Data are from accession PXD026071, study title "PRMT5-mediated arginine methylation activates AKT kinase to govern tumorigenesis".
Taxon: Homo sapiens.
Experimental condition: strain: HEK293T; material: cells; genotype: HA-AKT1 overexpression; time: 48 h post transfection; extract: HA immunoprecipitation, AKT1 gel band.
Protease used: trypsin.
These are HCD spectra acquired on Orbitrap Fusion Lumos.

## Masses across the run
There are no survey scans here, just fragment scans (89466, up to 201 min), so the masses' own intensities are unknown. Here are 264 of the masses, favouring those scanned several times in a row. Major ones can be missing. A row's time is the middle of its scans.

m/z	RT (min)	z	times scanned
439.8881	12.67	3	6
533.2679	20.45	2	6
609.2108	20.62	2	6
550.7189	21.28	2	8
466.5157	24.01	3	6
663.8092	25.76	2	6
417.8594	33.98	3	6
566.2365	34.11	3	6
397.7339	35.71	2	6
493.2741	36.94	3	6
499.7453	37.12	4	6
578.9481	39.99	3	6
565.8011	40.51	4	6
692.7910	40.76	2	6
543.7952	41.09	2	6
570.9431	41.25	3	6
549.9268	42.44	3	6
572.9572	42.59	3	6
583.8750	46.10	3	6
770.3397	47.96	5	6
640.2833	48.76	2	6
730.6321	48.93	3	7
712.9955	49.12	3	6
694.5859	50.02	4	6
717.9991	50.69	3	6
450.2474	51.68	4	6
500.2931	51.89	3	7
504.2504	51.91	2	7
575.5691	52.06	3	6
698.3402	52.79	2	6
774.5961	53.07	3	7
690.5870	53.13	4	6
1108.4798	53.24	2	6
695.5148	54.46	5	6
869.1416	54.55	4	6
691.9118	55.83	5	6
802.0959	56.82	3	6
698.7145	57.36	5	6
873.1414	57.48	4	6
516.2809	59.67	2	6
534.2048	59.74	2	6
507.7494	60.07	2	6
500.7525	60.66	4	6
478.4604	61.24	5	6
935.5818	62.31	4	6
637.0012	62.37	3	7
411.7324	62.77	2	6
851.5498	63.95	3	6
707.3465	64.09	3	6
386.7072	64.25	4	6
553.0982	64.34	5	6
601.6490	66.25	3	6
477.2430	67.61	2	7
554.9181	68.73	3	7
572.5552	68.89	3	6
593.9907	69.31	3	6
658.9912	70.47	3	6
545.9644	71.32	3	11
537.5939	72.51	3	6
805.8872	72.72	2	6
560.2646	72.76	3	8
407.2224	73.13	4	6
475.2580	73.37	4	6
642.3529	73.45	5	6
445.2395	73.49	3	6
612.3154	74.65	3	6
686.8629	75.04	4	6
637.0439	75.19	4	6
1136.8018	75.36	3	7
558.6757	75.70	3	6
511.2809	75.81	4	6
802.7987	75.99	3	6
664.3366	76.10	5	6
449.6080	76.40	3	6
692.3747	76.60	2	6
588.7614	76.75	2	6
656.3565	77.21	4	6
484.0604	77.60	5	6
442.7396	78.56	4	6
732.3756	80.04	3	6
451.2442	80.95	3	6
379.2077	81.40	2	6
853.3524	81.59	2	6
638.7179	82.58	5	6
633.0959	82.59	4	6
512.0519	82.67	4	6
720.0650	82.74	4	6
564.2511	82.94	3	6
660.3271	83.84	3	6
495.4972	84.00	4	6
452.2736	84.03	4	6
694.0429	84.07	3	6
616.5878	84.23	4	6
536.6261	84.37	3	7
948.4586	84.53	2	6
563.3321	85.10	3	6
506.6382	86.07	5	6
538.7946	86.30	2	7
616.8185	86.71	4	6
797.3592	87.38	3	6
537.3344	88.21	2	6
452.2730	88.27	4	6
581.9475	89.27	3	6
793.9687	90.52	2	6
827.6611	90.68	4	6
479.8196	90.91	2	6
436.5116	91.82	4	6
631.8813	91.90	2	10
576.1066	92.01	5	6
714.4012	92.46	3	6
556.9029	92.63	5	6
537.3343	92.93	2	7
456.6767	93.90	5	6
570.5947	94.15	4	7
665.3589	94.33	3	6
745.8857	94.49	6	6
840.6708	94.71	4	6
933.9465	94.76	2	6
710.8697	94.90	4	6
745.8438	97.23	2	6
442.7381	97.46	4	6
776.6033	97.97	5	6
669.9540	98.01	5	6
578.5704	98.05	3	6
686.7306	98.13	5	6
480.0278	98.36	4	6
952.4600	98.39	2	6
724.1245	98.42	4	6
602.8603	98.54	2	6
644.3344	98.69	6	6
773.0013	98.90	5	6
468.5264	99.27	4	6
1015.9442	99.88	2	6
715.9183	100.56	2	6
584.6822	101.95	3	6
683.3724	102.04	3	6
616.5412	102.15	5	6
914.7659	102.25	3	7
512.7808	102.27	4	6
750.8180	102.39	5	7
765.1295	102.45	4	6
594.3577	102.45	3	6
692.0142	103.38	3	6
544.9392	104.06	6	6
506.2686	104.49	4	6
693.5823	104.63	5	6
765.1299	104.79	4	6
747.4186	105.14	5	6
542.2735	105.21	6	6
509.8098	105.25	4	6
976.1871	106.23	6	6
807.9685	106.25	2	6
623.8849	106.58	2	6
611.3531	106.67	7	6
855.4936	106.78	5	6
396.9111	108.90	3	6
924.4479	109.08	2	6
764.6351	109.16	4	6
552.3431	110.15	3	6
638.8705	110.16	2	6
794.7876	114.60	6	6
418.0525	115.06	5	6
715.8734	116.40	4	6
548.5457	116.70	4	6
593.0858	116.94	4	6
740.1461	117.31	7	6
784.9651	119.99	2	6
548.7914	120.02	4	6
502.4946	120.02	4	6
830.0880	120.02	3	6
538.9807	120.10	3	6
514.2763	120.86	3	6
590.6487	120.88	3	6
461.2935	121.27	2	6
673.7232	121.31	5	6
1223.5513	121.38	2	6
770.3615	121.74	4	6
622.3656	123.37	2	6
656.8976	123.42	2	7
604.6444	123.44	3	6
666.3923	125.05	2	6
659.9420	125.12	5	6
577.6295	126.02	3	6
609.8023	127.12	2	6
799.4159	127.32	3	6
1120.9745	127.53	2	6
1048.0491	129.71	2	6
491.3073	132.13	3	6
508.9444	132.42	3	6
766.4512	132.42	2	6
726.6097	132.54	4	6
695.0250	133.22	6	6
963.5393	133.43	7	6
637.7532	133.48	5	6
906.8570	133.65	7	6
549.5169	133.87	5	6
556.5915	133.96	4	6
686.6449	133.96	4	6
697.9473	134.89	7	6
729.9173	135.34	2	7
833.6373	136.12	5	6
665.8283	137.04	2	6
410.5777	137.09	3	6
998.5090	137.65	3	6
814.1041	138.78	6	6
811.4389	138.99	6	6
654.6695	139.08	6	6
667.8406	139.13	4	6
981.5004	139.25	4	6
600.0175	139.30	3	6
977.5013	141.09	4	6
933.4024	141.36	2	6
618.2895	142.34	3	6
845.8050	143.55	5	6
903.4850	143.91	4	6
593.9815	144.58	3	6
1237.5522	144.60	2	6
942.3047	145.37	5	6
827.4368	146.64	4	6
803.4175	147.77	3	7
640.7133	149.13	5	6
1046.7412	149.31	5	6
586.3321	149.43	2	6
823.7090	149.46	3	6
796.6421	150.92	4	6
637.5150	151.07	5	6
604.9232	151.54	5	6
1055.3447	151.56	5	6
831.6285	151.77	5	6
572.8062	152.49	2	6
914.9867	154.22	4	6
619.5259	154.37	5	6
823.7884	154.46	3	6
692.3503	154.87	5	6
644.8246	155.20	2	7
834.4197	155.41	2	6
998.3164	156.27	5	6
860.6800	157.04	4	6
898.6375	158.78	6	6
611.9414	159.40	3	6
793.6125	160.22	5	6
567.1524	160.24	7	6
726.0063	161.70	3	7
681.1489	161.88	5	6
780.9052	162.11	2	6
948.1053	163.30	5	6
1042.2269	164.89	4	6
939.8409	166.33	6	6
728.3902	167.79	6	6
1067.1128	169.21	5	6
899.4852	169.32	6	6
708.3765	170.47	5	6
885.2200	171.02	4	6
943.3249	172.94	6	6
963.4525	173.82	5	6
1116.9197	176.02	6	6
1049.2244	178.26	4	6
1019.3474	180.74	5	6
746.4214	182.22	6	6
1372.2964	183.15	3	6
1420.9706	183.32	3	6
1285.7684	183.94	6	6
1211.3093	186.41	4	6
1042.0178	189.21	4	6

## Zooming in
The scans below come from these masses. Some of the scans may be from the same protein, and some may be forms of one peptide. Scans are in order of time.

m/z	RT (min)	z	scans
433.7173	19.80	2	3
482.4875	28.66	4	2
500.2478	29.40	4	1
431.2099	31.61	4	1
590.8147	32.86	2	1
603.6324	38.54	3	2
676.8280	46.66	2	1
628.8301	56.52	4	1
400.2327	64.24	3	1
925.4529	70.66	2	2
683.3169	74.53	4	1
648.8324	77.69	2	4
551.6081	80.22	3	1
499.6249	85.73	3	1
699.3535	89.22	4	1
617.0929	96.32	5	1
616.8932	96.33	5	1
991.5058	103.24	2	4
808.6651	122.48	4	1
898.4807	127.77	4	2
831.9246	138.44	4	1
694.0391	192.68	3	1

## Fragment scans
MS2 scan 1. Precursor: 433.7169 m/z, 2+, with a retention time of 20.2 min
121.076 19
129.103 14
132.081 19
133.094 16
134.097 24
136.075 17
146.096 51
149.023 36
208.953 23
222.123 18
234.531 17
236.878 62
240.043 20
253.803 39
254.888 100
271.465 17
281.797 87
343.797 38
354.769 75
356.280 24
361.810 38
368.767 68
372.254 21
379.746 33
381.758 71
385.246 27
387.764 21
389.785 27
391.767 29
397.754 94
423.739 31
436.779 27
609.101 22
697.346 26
Match: unassigned

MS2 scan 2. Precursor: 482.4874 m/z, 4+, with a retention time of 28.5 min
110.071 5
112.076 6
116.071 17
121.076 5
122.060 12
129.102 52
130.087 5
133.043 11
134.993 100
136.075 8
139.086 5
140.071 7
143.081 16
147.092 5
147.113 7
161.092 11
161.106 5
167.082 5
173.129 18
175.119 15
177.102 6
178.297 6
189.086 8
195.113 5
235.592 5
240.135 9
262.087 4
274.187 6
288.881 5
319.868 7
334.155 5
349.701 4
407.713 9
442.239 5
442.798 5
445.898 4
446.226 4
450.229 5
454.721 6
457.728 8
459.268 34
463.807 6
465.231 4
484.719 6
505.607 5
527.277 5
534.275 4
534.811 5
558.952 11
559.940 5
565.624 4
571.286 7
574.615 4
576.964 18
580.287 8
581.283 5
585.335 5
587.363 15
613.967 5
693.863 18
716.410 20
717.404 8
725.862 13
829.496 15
Match: STC[Carbamidomethyl]KGC[Carbamidomethyl]M[Oxidation]EKIEKGQVR, 0.99
Source protein: Poly [ADP-ribose] polymerase 1 (PARP1, P09874)
Marked peaks:
  133.043 immonium C(cam)
  161.092 a2
  175.119 y1
  189.086 b2
  274.187 y2
  319.868 y8³⁺
  349.701 y6-H2O²⁺
  442.239 y4-NH3
  459.268 y4
  465.231 y11³⁺
  534.811 y9-H2O²⁺
  580.287 y14³⁺
  587.363 y5
  613.967 y15³⁺
  693.863 y12-CH4SO²⁺
  716.410 y6
  725.862 y12²⁺
  829.496 y7

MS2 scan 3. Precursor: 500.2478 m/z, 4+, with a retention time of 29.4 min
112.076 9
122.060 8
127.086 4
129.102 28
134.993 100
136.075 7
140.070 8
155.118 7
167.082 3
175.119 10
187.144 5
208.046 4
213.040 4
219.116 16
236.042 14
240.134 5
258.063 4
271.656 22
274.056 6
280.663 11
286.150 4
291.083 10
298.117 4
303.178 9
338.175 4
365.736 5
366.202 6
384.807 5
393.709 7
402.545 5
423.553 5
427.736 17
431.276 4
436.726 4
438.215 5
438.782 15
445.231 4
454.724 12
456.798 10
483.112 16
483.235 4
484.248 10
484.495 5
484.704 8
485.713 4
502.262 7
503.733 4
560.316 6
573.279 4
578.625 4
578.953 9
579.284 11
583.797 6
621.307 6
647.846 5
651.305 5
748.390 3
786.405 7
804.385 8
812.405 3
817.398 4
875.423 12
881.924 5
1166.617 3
Match: M[Oxidation]VQEAEKYKAEDEKQR, 0.99
Source protein: Heat shock cognate 71 kDa protein (HSPA8, P11142)
Marked peaks:
  136.075 immonium Y
  175.119 y1
  219.116 a2
  271.656 y4-H2O²⁺
  280.663 y4²⁺
  286.150 y2-NH3
  303.178 y2
  338.175 y5²⁺
  431.276 y3
  438.215 y7²⁺
  484.248 precursor-CH4SO⁴⁺
  484.495 precursor-CH4SO⁴⁺ iso1
  502.262 y8²⁺
  560.316 y4
  583.797 y9²⁺
  647.846 y10²⁺
  804.385 y6
  812.405 y13²⁺
  875.423 y7

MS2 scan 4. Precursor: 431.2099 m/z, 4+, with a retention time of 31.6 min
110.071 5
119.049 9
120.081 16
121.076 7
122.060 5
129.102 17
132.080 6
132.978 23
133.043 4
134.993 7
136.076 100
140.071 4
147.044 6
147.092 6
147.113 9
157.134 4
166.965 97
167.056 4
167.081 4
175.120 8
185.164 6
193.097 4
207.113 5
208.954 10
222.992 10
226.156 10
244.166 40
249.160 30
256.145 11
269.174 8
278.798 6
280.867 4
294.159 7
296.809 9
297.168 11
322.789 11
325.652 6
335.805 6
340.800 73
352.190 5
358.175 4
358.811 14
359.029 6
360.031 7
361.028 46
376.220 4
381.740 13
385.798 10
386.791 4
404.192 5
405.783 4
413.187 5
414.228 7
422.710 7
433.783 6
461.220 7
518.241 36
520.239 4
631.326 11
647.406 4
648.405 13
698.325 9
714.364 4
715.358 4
Match: no confident match

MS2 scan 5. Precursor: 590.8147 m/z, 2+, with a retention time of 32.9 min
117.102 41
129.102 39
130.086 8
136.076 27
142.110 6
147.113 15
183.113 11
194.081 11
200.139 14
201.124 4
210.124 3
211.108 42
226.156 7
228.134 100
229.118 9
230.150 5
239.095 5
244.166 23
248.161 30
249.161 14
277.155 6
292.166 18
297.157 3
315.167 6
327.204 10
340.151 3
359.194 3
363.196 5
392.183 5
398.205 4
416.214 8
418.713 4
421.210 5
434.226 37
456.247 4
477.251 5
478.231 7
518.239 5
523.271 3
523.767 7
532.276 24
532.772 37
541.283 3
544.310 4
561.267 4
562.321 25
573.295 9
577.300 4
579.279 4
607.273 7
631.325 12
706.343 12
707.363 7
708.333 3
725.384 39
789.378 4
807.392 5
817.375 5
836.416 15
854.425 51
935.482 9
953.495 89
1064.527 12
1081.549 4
Match: VQVEYKGETK, 0.99
Source protein: Heat shock cognate 71 kDa protein (HSPA8, P11142) (or a close relative)
Marked peaks:
  129.102 y1-H2O
  130.086 y1-NH3
  136.076 immonium Y
  147.113 y1
  200.139 a2
  201.124 int(VE-CO)
  210.124 b2-H2O
  211.108 b2-NH3
  228.134 b2
  229.118 int(VE)
  230.150 y2-H2O
  248.161 y2
  292.166 int(YK)
  297.157 int(KGE-H2O)
  315.167 int(KGE)
  327.204 b3
  359.194 y3-H2O
  363.196 y6²⁺
  392.183 int(VEY)
  416.214 y4-H2O
  418.713 y7-H2O²⁺
  421.210 int(EYK)
  434.226 y4
  456.247 b4
  477.251 y8²⁺
  478.231 int(EYKG)
  532.276 y9-H2O²⁺
  532.772 y9-NH3²⁺
  541.283 y9²⁺
  544.310 y5-H2O
  562.321 y5
  725.384 y6
  836.416 y7-H2O
  854.425 y7
  935.482 y8-H2O
  953.495 y8
  1064.527 y9-NH3
  1081.549 y9

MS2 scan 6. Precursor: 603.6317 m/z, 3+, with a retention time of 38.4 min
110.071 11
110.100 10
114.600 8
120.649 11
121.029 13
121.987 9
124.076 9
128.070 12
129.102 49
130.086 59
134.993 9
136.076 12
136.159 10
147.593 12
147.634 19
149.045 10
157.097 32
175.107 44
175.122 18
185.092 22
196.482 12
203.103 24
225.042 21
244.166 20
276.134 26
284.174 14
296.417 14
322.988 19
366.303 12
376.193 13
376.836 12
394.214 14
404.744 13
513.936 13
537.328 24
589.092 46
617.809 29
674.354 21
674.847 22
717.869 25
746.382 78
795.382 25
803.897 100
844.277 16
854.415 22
Match: TTDGSLQNTSSEGSRLR, 0.90
Source protein: Isoform 1 of Fragile X messenger ribonucleoprotein 1 (FMR1, Q06787-2)
Marked peaks:
  175.107 a2
  175.122 y1
  185.092 b2-H2O
  203.103 b2
  394.214 y7-NH3²⁺
  617.809 y11²⁺
  674.354 y12²⁺
  717.869 y13²⁺
  746.382 y14²⁺
  795.382 y15-NH3²⁺
  803.897 y15²⁺
  854.415 y16²⁺

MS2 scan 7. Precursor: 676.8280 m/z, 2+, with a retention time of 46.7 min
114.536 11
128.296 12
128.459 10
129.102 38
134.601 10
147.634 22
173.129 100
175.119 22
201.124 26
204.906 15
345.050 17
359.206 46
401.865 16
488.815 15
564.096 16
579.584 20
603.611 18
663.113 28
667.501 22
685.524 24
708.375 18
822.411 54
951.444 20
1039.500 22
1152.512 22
Match: SLNSENSYVSPR, 0.99
Source protein: E3 ubiquitin-protein ligase MARCHF7 (MARCHF7, Q9H992)
Marked peaks:
  173.129 a2
  175.119 y1
  201.124 b2
  359.206 y3
  708.375 y6
  822.411 y7
  951.444 y8
  1152.512 y10

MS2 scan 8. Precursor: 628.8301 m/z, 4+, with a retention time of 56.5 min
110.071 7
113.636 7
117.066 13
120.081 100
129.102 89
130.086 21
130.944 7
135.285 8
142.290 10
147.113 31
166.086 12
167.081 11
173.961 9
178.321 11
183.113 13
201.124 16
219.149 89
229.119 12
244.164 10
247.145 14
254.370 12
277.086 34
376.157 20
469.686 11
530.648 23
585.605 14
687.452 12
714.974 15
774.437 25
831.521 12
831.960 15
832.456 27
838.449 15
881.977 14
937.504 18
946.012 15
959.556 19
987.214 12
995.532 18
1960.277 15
Match: FVM[Oxidation]EVEVDGQKFQGAGSNKKVAK, 0.90
Source protein: Interleukin enhancer-binding factor 3 (ILF3, Q12906)
Marked peaks:
  120.081 immonium F
  129.102 y1-H2O
  130.086 y1-NH3
  147.113 y1
  201.124 y2-NH3
  219.149 a2
  229.119 int(EV)
  247.145 b2
  277.086 int(M[Oxidation]E)
  376.157 int(VM[Oxidation]E)
  687.452 y6
  774.437 y15²⁺
  831.521 y8
  831.960 y16²⁺
  832.456 y16²⁺ iso1
  937.504 y18-NH3²⁺
  946.012 y18²⁺
  959.556 y10
  995.532 y19²⁺

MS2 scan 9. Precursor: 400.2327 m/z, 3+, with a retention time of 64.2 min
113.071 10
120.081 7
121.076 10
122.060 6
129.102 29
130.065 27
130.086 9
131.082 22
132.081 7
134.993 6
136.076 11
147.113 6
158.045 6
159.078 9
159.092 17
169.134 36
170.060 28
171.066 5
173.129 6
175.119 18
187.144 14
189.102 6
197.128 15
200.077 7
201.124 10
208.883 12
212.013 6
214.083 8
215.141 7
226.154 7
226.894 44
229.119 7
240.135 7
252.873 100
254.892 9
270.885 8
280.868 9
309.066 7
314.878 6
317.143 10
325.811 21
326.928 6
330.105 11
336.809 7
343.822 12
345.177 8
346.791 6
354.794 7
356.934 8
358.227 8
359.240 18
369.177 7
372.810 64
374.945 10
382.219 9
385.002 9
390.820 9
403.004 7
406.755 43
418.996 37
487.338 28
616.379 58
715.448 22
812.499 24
Match: GTLDPVEKALR, 0.99
Source protein: Heat shock cognate 71 kDa protein (HSPA8, P11142)
Marked peaks:
  131.082 a2
  159.078 b2
  175.119 y1
  358.227 y6²⁺
  359.240 y3
  369.177 b4-H2O
  406.755 y7²⁺
  487.338 y4
  616.379 y5
  715.448 y6
  812.499 y7

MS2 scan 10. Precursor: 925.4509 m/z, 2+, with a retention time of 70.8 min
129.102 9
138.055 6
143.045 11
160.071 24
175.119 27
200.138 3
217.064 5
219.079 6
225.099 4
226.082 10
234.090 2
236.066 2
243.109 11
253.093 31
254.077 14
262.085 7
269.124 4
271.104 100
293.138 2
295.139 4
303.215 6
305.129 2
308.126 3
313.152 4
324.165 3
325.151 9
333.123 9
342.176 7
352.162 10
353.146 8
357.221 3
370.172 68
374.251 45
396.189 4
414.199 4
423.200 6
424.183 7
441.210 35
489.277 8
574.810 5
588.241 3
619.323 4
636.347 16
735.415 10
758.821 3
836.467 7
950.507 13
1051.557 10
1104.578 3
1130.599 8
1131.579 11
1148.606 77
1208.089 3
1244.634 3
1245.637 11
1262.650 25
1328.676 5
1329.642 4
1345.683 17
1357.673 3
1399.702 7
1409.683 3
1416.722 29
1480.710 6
Match: [Formyl]-NQVAM[Oxidation]NPTNTVFDAKR, 0.85; other, 0.15
Source protein: Heat shock cognate 71 kDa protein (HSPA8, P11142)
Marked peaks:
  143.045 b1
  175.119 y1
  200.138 int(AK)
  219.079 int(AM[Oxidation])
  234.090 int(M[Oxidation]N-CO)
  243.109 a2
  253.093 b2-H2O
  254.077 b2-NH3
  262.085 int(M[Oxidation]N)
  271.104 b2
  295.139 int(NPT-H2O)
  303.215 y2
  313.152 int(NPT)
  333.123 int(AM[Oxidation]N)
  342.176 a3
  352.162 b3-H2O
  353.146 b3-NH3
  357.221 y3-NH3
  370.172 b3
  374.251 y3
  414.199 int(PTNT)
  423.200 b4-H2O
  424.183 b4-NH3
  441.210 b4
  489.277 y4
  574.810 y10²⁺
  588.241 b5
  619.323 y5-NH3
  636.347 y5
  735.415 y6
  836.467 y7
  950.507 y8
  1051.557 y9
  1130.599 y10-H2O
  1131.579 y10-NH3
  1148.606 y10
  1244.634 y11-H2O
  1262.650 y11
  1345.683 y12-CH4SO
  1409.683 y12
  1416.722 y13-CH4SO
  1480.710 y13

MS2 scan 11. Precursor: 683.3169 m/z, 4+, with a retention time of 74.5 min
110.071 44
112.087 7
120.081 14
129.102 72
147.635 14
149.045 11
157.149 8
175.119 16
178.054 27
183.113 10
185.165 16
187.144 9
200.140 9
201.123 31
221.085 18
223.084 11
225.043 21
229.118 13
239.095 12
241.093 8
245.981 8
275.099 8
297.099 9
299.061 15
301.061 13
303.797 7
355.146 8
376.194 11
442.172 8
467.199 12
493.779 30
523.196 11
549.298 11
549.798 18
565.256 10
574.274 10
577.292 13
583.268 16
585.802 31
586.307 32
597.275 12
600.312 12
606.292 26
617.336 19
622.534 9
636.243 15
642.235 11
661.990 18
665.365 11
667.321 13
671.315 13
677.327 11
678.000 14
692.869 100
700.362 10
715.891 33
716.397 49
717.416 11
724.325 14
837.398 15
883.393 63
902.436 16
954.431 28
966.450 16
Match: not identified

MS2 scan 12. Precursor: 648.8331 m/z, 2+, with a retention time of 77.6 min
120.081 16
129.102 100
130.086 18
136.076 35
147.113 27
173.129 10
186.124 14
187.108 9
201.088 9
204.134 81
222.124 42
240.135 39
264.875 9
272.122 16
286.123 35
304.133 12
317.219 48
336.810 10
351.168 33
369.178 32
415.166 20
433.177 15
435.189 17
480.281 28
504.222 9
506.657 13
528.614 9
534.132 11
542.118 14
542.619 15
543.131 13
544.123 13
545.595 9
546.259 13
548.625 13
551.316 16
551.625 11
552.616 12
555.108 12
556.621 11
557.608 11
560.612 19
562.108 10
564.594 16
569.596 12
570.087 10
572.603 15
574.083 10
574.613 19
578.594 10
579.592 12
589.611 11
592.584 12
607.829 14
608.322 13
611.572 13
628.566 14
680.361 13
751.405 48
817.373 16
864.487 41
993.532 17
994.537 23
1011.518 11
Match: [Formyl]-M[Oxidation]KEIAEAYLGK, 0.65; M[Oxidation]K[Formyl]EIAEAYLGK, 0.25
Source protein: Heat shock cognate 71 kDa protein (HSPA8, P11142)
Marked peaks, assuming the first:
  129.102 y1-H2O
  130.086 y1-NH3
  136.076 immonium Y
  147.113 y1
  186.124 y2-H2O
  187.108 y2-NH3
  204.134 y2
  240.135 b2-CH4SO
  272.122 int(AEA)
  286.123 b2-H2O
  304.133 b2
  317.219 y3
  369.178 b3-CH4SO
  415.166 b3-H2O
  433.177 b3
  435.189 int(AEAY)
  480.281 y4
  546.259 b4
  551.316 y5
  680.361 y6
  751.405 y7
  817.373 b7
  864.487 y8
  993.532 y9

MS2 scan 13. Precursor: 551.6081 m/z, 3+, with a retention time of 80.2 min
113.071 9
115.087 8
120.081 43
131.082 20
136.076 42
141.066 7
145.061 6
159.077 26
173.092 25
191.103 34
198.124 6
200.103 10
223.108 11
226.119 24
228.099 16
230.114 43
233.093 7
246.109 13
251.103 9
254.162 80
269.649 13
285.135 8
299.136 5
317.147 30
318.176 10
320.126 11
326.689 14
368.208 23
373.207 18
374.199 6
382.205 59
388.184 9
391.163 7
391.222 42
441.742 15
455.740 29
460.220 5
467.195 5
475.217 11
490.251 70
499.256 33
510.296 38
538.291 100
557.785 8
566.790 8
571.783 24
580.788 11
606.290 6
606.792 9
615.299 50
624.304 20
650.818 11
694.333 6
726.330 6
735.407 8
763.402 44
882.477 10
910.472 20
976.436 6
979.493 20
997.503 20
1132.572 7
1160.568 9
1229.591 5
Match: no peptide assigned

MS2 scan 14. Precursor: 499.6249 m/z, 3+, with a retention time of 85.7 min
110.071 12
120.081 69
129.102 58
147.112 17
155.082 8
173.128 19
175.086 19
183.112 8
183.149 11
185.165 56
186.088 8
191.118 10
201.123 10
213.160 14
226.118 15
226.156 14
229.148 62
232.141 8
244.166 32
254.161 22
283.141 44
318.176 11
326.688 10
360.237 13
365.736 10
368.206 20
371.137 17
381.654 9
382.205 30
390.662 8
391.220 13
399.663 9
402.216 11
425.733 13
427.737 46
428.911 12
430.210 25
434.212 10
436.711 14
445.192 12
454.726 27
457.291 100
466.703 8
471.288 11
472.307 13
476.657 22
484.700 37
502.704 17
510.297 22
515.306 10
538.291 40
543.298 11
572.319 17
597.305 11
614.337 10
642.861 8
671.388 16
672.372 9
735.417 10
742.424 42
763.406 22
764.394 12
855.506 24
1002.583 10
Match: IVPGQFLAVDPKGR, 0.99
Source protein: Splicing factor 3B subunit 3 (SF3B3, Q15393)
Marked peaks:
  120.081 immonium F
  185.165 a2
  213.160 b2
  229.148 y4²⁺
  232.141 y2
  283.141 int(PGQ)
  360.237 y3
  428.911 y12³⁺
  430.210 int(PGQF)
  457.291 y4
  543.298 int(PGQFL)
  572.319 y5
  642.861 y12²⁺
  671.388 y6
  742.424 y7
  855.506 y8
  1002.583 y9

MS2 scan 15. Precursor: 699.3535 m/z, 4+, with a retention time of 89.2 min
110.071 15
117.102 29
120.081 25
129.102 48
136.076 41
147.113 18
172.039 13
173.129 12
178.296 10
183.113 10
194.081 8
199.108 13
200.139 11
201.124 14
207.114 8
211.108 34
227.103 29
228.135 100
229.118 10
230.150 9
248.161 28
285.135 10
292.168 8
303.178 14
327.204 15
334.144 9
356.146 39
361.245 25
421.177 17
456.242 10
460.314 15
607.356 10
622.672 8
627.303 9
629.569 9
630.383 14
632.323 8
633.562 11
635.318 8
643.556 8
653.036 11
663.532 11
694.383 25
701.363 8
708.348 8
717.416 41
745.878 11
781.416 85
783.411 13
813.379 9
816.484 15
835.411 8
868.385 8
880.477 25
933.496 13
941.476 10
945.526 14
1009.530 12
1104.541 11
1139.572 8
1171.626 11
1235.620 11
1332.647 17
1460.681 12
Compared with scan 5, the neutral mass is about 1613.77 Da heavier. Recurring here: scan 5's b2, b3, b4, y1 and y2.
Match: VQVEYKGETKSFYPEEVSSM[Oxidation]VLTK, 0.99
Source protein: Heat shock cognate 71 kDa protein (HSPA8, P11142)
Marked peaks:
  120.081 immonium F
  129.102 y1-H2O
  136.076 immonium Y
  147.113 y1
  199.108 int(PE-CO)
  200.139 a2
  201.124 int(VE-CO)
  211.108 b2-NH3
  227.103 int(PE)
  228.135 b2
  229.118 int(VE)
  230.150 y2-H2O
  248.161 y2
  292.168 int(YK)
  327.204 b3
  334.144 int(SM[Oxidation]V)
  356.146 int(PEE)
  361.245 y3
  421.177 int(VSSM[Oxidation])
  456.242 b4
  460.314 y4
  607.356 y5
  630.383 y6-CH4SO
  694.383 y6
  717.416 y7-CH4SO
  781.416 y7
  816.484 y8-CH4SO
  880.477 y8
  945.526 y9-CH4SO
  1009.530 y9
  1171.626 y11-CH4SO
  1235.620 y11

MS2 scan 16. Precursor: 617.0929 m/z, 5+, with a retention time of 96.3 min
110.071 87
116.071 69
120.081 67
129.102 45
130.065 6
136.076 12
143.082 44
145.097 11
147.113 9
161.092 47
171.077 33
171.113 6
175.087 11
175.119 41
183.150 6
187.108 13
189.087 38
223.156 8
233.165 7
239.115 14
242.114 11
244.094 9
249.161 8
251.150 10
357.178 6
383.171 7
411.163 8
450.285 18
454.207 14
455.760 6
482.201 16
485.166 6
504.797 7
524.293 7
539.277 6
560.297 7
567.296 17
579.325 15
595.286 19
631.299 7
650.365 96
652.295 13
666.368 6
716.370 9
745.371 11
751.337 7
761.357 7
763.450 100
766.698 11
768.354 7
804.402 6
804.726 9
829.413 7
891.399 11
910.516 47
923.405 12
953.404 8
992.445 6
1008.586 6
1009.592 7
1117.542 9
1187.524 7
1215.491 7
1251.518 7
Match: STAGDTHLGGEDFDNRM[Oxidation]VNHFIAEFKR isolated at M+1, 0.65; STAGDTHLGGEDFDN[Deamidated]RM[Oxidation]VNHFIAEFKR, 0.10; STAGDTHLGGEDFDNRM[Oxidation]VN[Deamidated]HFIAEFKR, 0.10
Source protein: Heat shock cognate 71 kDa protein (HSPA8, P11142)
Marked peaks, assuming the first:
  110.071 immonium H
  120.081 immonium F
  161.092 a2
  171.077 b2-H2O
  171.113 int(LG)
  175.119 y1
  189.087 b2
  223.156 int(HL-CO)
  239.115 int(TH)
  242.114 b3-H2O
  244.094 int(AGD)
  251.150 int(HL)
  357.178 int(LGGE)
  411.163 int(GDTH)
  450.285 y3
  455.760 y7²⁺
  524.293 y8²⁺
  579.325 y4
  650.365 y5
  763.450 y6
  766.698 y19³⁺
  804.402 y20³⁺
  910.516 y7

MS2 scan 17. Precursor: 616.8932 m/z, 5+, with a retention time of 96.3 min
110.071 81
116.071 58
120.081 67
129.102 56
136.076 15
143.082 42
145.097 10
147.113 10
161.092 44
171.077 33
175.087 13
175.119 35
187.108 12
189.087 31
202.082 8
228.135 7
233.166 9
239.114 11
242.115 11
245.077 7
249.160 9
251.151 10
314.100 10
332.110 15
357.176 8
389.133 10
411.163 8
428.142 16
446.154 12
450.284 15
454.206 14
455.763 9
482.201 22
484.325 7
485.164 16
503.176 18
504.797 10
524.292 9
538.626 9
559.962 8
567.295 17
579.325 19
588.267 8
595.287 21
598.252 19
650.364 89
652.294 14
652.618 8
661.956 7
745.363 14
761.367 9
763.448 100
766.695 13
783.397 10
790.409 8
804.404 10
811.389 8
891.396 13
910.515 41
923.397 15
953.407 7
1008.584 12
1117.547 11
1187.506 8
Match: STAGDTHLGGEDFDNRM[Oxidation]VNHFIAEFKR, 0.90
Source protein: Heat shock cognate 71 kDa protein (HSPA8, P11142)
Marked peaks:
  110.071 immonium H
  120.081 immonium F
  161.092 a2
  171.077 b2-H2O
  175.119 y1
  189.087 b2
  228.135 int(LGG)
  239.114 int(TH)
  242.115 b3-H2O
  245.077 int(ED)
  251.151 int(HL)
  357.176 int(LGGE)
  411.163 int(GDTH)
  450.284 y3
  455.763 y7²⁺
  524.292 y8²⁺
  559.962 y13³⁺
  579.325 y4
  650.364 y5
  763.448 y6
  766.695 y19³⁺
  910.515 y7

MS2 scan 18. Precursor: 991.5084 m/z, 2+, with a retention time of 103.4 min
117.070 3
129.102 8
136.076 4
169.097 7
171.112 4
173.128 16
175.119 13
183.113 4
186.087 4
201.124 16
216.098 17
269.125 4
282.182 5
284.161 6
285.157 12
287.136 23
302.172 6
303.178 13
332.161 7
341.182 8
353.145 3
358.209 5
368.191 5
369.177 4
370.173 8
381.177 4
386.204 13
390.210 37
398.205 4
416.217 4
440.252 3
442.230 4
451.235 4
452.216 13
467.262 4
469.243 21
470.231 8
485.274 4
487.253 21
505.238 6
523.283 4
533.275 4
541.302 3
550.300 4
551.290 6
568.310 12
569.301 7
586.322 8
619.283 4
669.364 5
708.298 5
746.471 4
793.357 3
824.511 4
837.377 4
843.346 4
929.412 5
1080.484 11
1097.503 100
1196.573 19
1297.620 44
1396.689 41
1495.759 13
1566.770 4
Match: TVTNAVVTVPAYFNDSQR, 0.99
Source protein: Heat shock cognate 71 kDa protein (HSPA8, P11142)
Marked peaks:
  136.076 immonium Y
  169.097 int(PA)
  171.112 int(AV)
  173.128 a2
  175.119 y1
  183.113 b2-H2O
  186.087 int(NA)
  201.124 b2
  216.098 int(TN)
  269.125 int(TNA-H2O)
  284.161 b3-H2O
  285.157 int(NAV)
  287.136 int(TNA)
  302.172 b3
  303.178 y2
  332.161 int(PAY)
  386.204 int(VTNA)
  390.210 y3
  398.205 b4-H2O
  416.217 b4
  469.243 b5-H2O
  487.253 b5
  505.238 y4
  568.310 b6-H2O
  586.322 b6
  619.283 y5
  708.298 int(PAYFND)
  929.412 y7
  1080.484 y9-NH3
  1097.503 y9
  1196.573 y10
  1297.620 y11
  1396.689 y12
  1495.759 y13

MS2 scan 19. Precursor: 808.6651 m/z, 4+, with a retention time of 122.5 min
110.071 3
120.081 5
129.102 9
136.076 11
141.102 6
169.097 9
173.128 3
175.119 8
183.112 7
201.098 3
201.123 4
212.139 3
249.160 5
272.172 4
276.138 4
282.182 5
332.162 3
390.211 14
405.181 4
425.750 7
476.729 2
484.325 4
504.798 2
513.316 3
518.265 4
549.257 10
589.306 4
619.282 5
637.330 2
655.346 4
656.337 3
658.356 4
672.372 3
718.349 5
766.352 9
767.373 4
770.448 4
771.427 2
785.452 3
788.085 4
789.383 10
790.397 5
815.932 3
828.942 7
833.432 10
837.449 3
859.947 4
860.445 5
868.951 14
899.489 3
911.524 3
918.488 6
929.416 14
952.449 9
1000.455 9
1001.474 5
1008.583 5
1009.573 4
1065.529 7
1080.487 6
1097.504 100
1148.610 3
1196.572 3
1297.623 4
Compared with scan 18, the neutral mass is about 1249.63 Da heavier. Shared peaks include that scan's y1, y3, y5, y7, y9, y10 and y11.
Match: M[Oxidation]KEIAEAYLGKTVTNAVVTVPAYFNDSQR, 0.99
Source protein: Heat shock cognate 71 kDa protein (HSPA8, P11142)
Marked peaks:
  120.081 immonium F
  136.076 immonium Y
  141.102 int(PA-CO)
  169.097 int(PA)
  173.128 int(TV-CO)
  175.119 y1
  183.112 int(TV-H2O)
  201.123 int(TV)
  212.139 b2-CH4SO
  276.138 b2
  332.162 int(PAY)
  390.211 y3
  405.181 b3
  476.729 b8²⁺
  518.265 b4
  549.257 y9²⁺
  589.306 b5
  619.282 y5
  718.349 b6
  766.352 y6
  789.383 b7
  833.432 b15²⁺
  859.947 b16-H2O²⁺
  860.445 b16-NH3²⁺
  868.951 b16²⁺
  918.488 b17²⁺
  929.416 y7
  952.449 b8
  1000.455 y8
  1065.529 b9
  1080.487 y9-NH3
  1097.504 y9
  1196.572 y10
  1297.623 y11

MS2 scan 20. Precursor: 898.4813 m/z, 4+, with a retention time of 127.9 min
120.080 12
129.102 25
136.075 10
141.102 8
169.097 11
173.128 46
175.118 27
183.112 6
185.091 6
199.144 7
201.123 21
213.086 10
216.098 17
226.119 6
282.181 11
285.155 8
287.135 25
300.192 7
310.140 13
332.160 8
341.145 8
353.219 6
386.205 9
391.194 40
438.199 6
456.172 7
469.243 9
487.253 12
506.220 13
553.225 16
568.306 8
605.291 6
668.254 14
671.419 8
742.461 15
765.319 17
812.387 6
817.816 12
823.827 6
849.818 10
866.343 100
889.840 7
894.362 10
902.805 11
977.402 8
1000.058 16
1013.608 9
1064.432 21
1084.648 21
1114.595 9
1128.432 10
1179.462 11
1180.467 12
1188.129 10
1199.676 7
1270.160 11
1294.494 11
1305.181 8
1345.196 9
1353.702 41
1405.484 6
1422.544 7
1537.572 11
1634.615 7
Relative to scan 18, the neutral mass is about 1608.89 Da heavier. The peaks in common include that scan's b2, b5 and y1.
Match: TVTNAVVTVPAYFNDSQRQATKDAGTIAGLNVLR, 0.90
Source protein: Heat shock cognate 71 kDa protein (HSPA8, P11142)
Marked peaks:
  120.080 immonium F
  136.075 immonium Y
  173.128 a2
  175.118 y1
  183.112 b2-H2O
  201.123 b2
  282.181 int(VVT-H2O)
  285.155 int(NAV)
  287.135 int(TNA)
  300.192 int(VVT)
  332.160 int(PAY)
  386.205 int(VTNA)
  469.243 b5-H2O
  487.253 b5
  568.306 b6-H2O
  671.419 y6
  742.461 y7
  902.805 y25³⁺
  1000.058 y19²⁺
  1013.608 y10
  1084.648 y11
  1114.595 y21²⁺
  1188.129 y22²⁺
  1199.676 y12
  1305.181 y24²⁺
  1345.196 y25-NH3²⁺
  1353.702 y25²⁺

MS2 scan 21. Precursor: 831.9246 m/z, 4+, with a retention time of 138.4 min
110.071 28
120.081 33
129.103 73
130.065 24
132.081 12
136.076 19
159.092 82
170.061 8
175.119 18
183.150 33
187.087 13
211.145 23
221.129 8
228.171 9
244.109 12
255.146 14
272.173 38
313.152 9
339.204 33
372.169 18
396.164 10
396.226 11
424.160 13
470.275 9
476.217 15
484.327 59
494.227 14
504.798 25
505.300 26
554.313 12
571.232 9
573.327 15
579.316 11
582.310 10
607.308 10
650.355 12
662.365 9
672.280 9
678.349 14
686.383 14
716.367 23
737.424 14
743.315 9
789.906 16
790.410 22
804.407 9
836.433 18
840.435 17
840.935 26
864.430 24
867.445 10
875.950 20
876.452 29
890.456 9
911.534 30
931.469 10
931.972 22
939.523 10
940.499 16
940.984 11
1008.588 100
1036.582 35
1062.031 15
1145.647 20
Match: none found

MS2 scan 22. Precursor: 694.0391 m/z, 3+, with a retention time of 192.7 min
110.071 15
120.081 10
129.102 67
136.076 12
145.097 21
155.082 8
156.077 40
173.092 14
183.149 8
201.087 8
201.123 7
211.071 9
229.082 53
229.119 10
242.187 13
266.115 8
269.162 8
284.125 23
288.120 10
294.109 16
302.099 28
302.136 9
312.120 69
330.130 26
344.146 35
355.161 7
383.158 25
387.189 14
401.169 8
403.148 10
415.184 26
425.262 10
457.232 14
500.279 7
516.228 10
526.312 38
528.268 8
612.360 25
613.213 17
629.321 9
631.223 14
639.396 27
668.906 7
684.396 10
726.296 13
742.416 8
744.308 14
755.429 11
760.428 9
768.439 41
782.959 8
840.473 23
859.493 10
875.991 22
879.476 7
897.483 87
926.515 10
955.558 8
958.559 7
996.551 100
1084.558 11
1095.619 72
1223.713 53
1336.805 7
Match: [Formyl]-EATADDLIKVVEELTRIH, 0.90
Source protein: DNA damage-binding protein 1 (DDB1, Q16531)
Marked peaks:
  110.071 immonium H
  145.097 int(AT-CO)
  155.082 int(AT-H2O)
  156.077 y1
  173.092 int(AT)
  201.087 a2
  201.123 int(DL-CO)
  211.071 b2-H2O
  229.082 b2
  229.119 int(DL)
  242.187 int(IK)
  269.162 y2
  288.120 int(TAD)
  302.099 int(ADD)
  302.136 a3
  312.120 b3-H2O
  330.130 b3
  344.146 int(DDL)
  383.158 b4-H2O
  401.169 b4
  403.148 int(TADD)
  415.184 int(ADDL)
  425.262 y3
  457.232 int(DDLI)
  526.312 y4
  612.360 y10²⁺
  613.213 b6-H2O
  631.223 b6
  639.396 y5
  668.906 y11²⁺
  726.296 b7-H2O
  744.308 b7
  768.439 y6
  782.959 y13²⁺
  840.473 y14²⁺
  875.991 y15²⁺
  879.476 y7-H2O
  897.483 y7
  926.515 y16²⁺
  996.551 y8
  1084.558 b10
  1095.619 y9
  1223.713 y10
  1336.805 y11

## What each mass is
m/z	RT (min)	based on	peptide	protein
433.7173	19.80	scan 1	no label	-
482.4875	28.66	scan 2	STC[Carbamidomethyl]KGC[Carbamidomethyl]M[Oxidation]EKIEKGQVR	PARP1
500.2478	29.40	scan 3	M[Oxidation]VQEAEKYKAEDEKQR	HSPA8
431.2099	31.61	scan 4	no label	-
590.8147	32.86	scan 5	VQVEYKGETK	HSPA8 (or a close relative)
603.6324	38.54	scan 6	TTDGSLQNTSSEGSRLR	FMR1
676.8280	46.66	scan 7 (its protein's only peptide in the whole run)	SLNSENSYVSPR	MARCHF7 (rests on one peptide)
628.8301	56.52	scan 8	FVM[Oxidation]EVEVDGQKFQGAGSNKKVAK	ILF3
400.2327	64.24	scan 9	GTLDPVEKALR	HSPA8
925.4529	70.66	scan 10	[Formyl]-NQVAM[Oxidation]NPTNTVFDAKR	HSPA8
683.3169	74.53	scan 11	no label	-
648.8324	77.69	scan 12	[Formyl]-M[Oxidation]KEIAEAYLGK (site uncertain)	HSPA8
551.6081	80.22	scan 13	no label	-
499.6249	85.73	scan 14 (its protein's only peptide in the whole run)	IVPGQFLAVDPKGR	SF3B3 (rests on one peptide)
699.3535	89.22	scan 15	VQVEYKGETKSFYPEEVSSM[Oxidation]VLTK	HSPA8
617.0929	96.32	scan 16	STAGDTHLGGEDFDNRM[Oxidation]VNHFIAEFKR isolated at M+1 (uncertain)	HSPA8
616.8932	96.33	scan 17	STAGDTHLGGEDFDNRM[Oxidation]VNHFIAEFKR	HSPA8
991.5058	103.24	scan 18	TVTNAVVTVPAYFNDSQR	HSPA8
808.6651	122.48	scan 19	M[Oxidation]KEIAEAYLGKTVTNAVVTVPAYFNDSQR	HSPA8
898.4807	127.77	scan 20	TVTNAVVTVPAYFNDSQRQATKDAGTIAGLNVLR	HSPA8
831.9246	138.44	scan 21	no label	-
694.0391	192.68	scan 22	[Formyl]-EATADDLIKVVEELTRIH	DDB1

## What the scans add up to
- Scans 3, 5, 9, 10, 12, 15, 16, 17, 18, 19 and 20: 10 peptides of Heat shock cognate 71 kDa protein (HSPA8, P11142). These scans cover residues 57-72, 103-171, 221-247, 312-322 and 518-533 of its 646 residues. 1 of the peptides could also come from a close relative.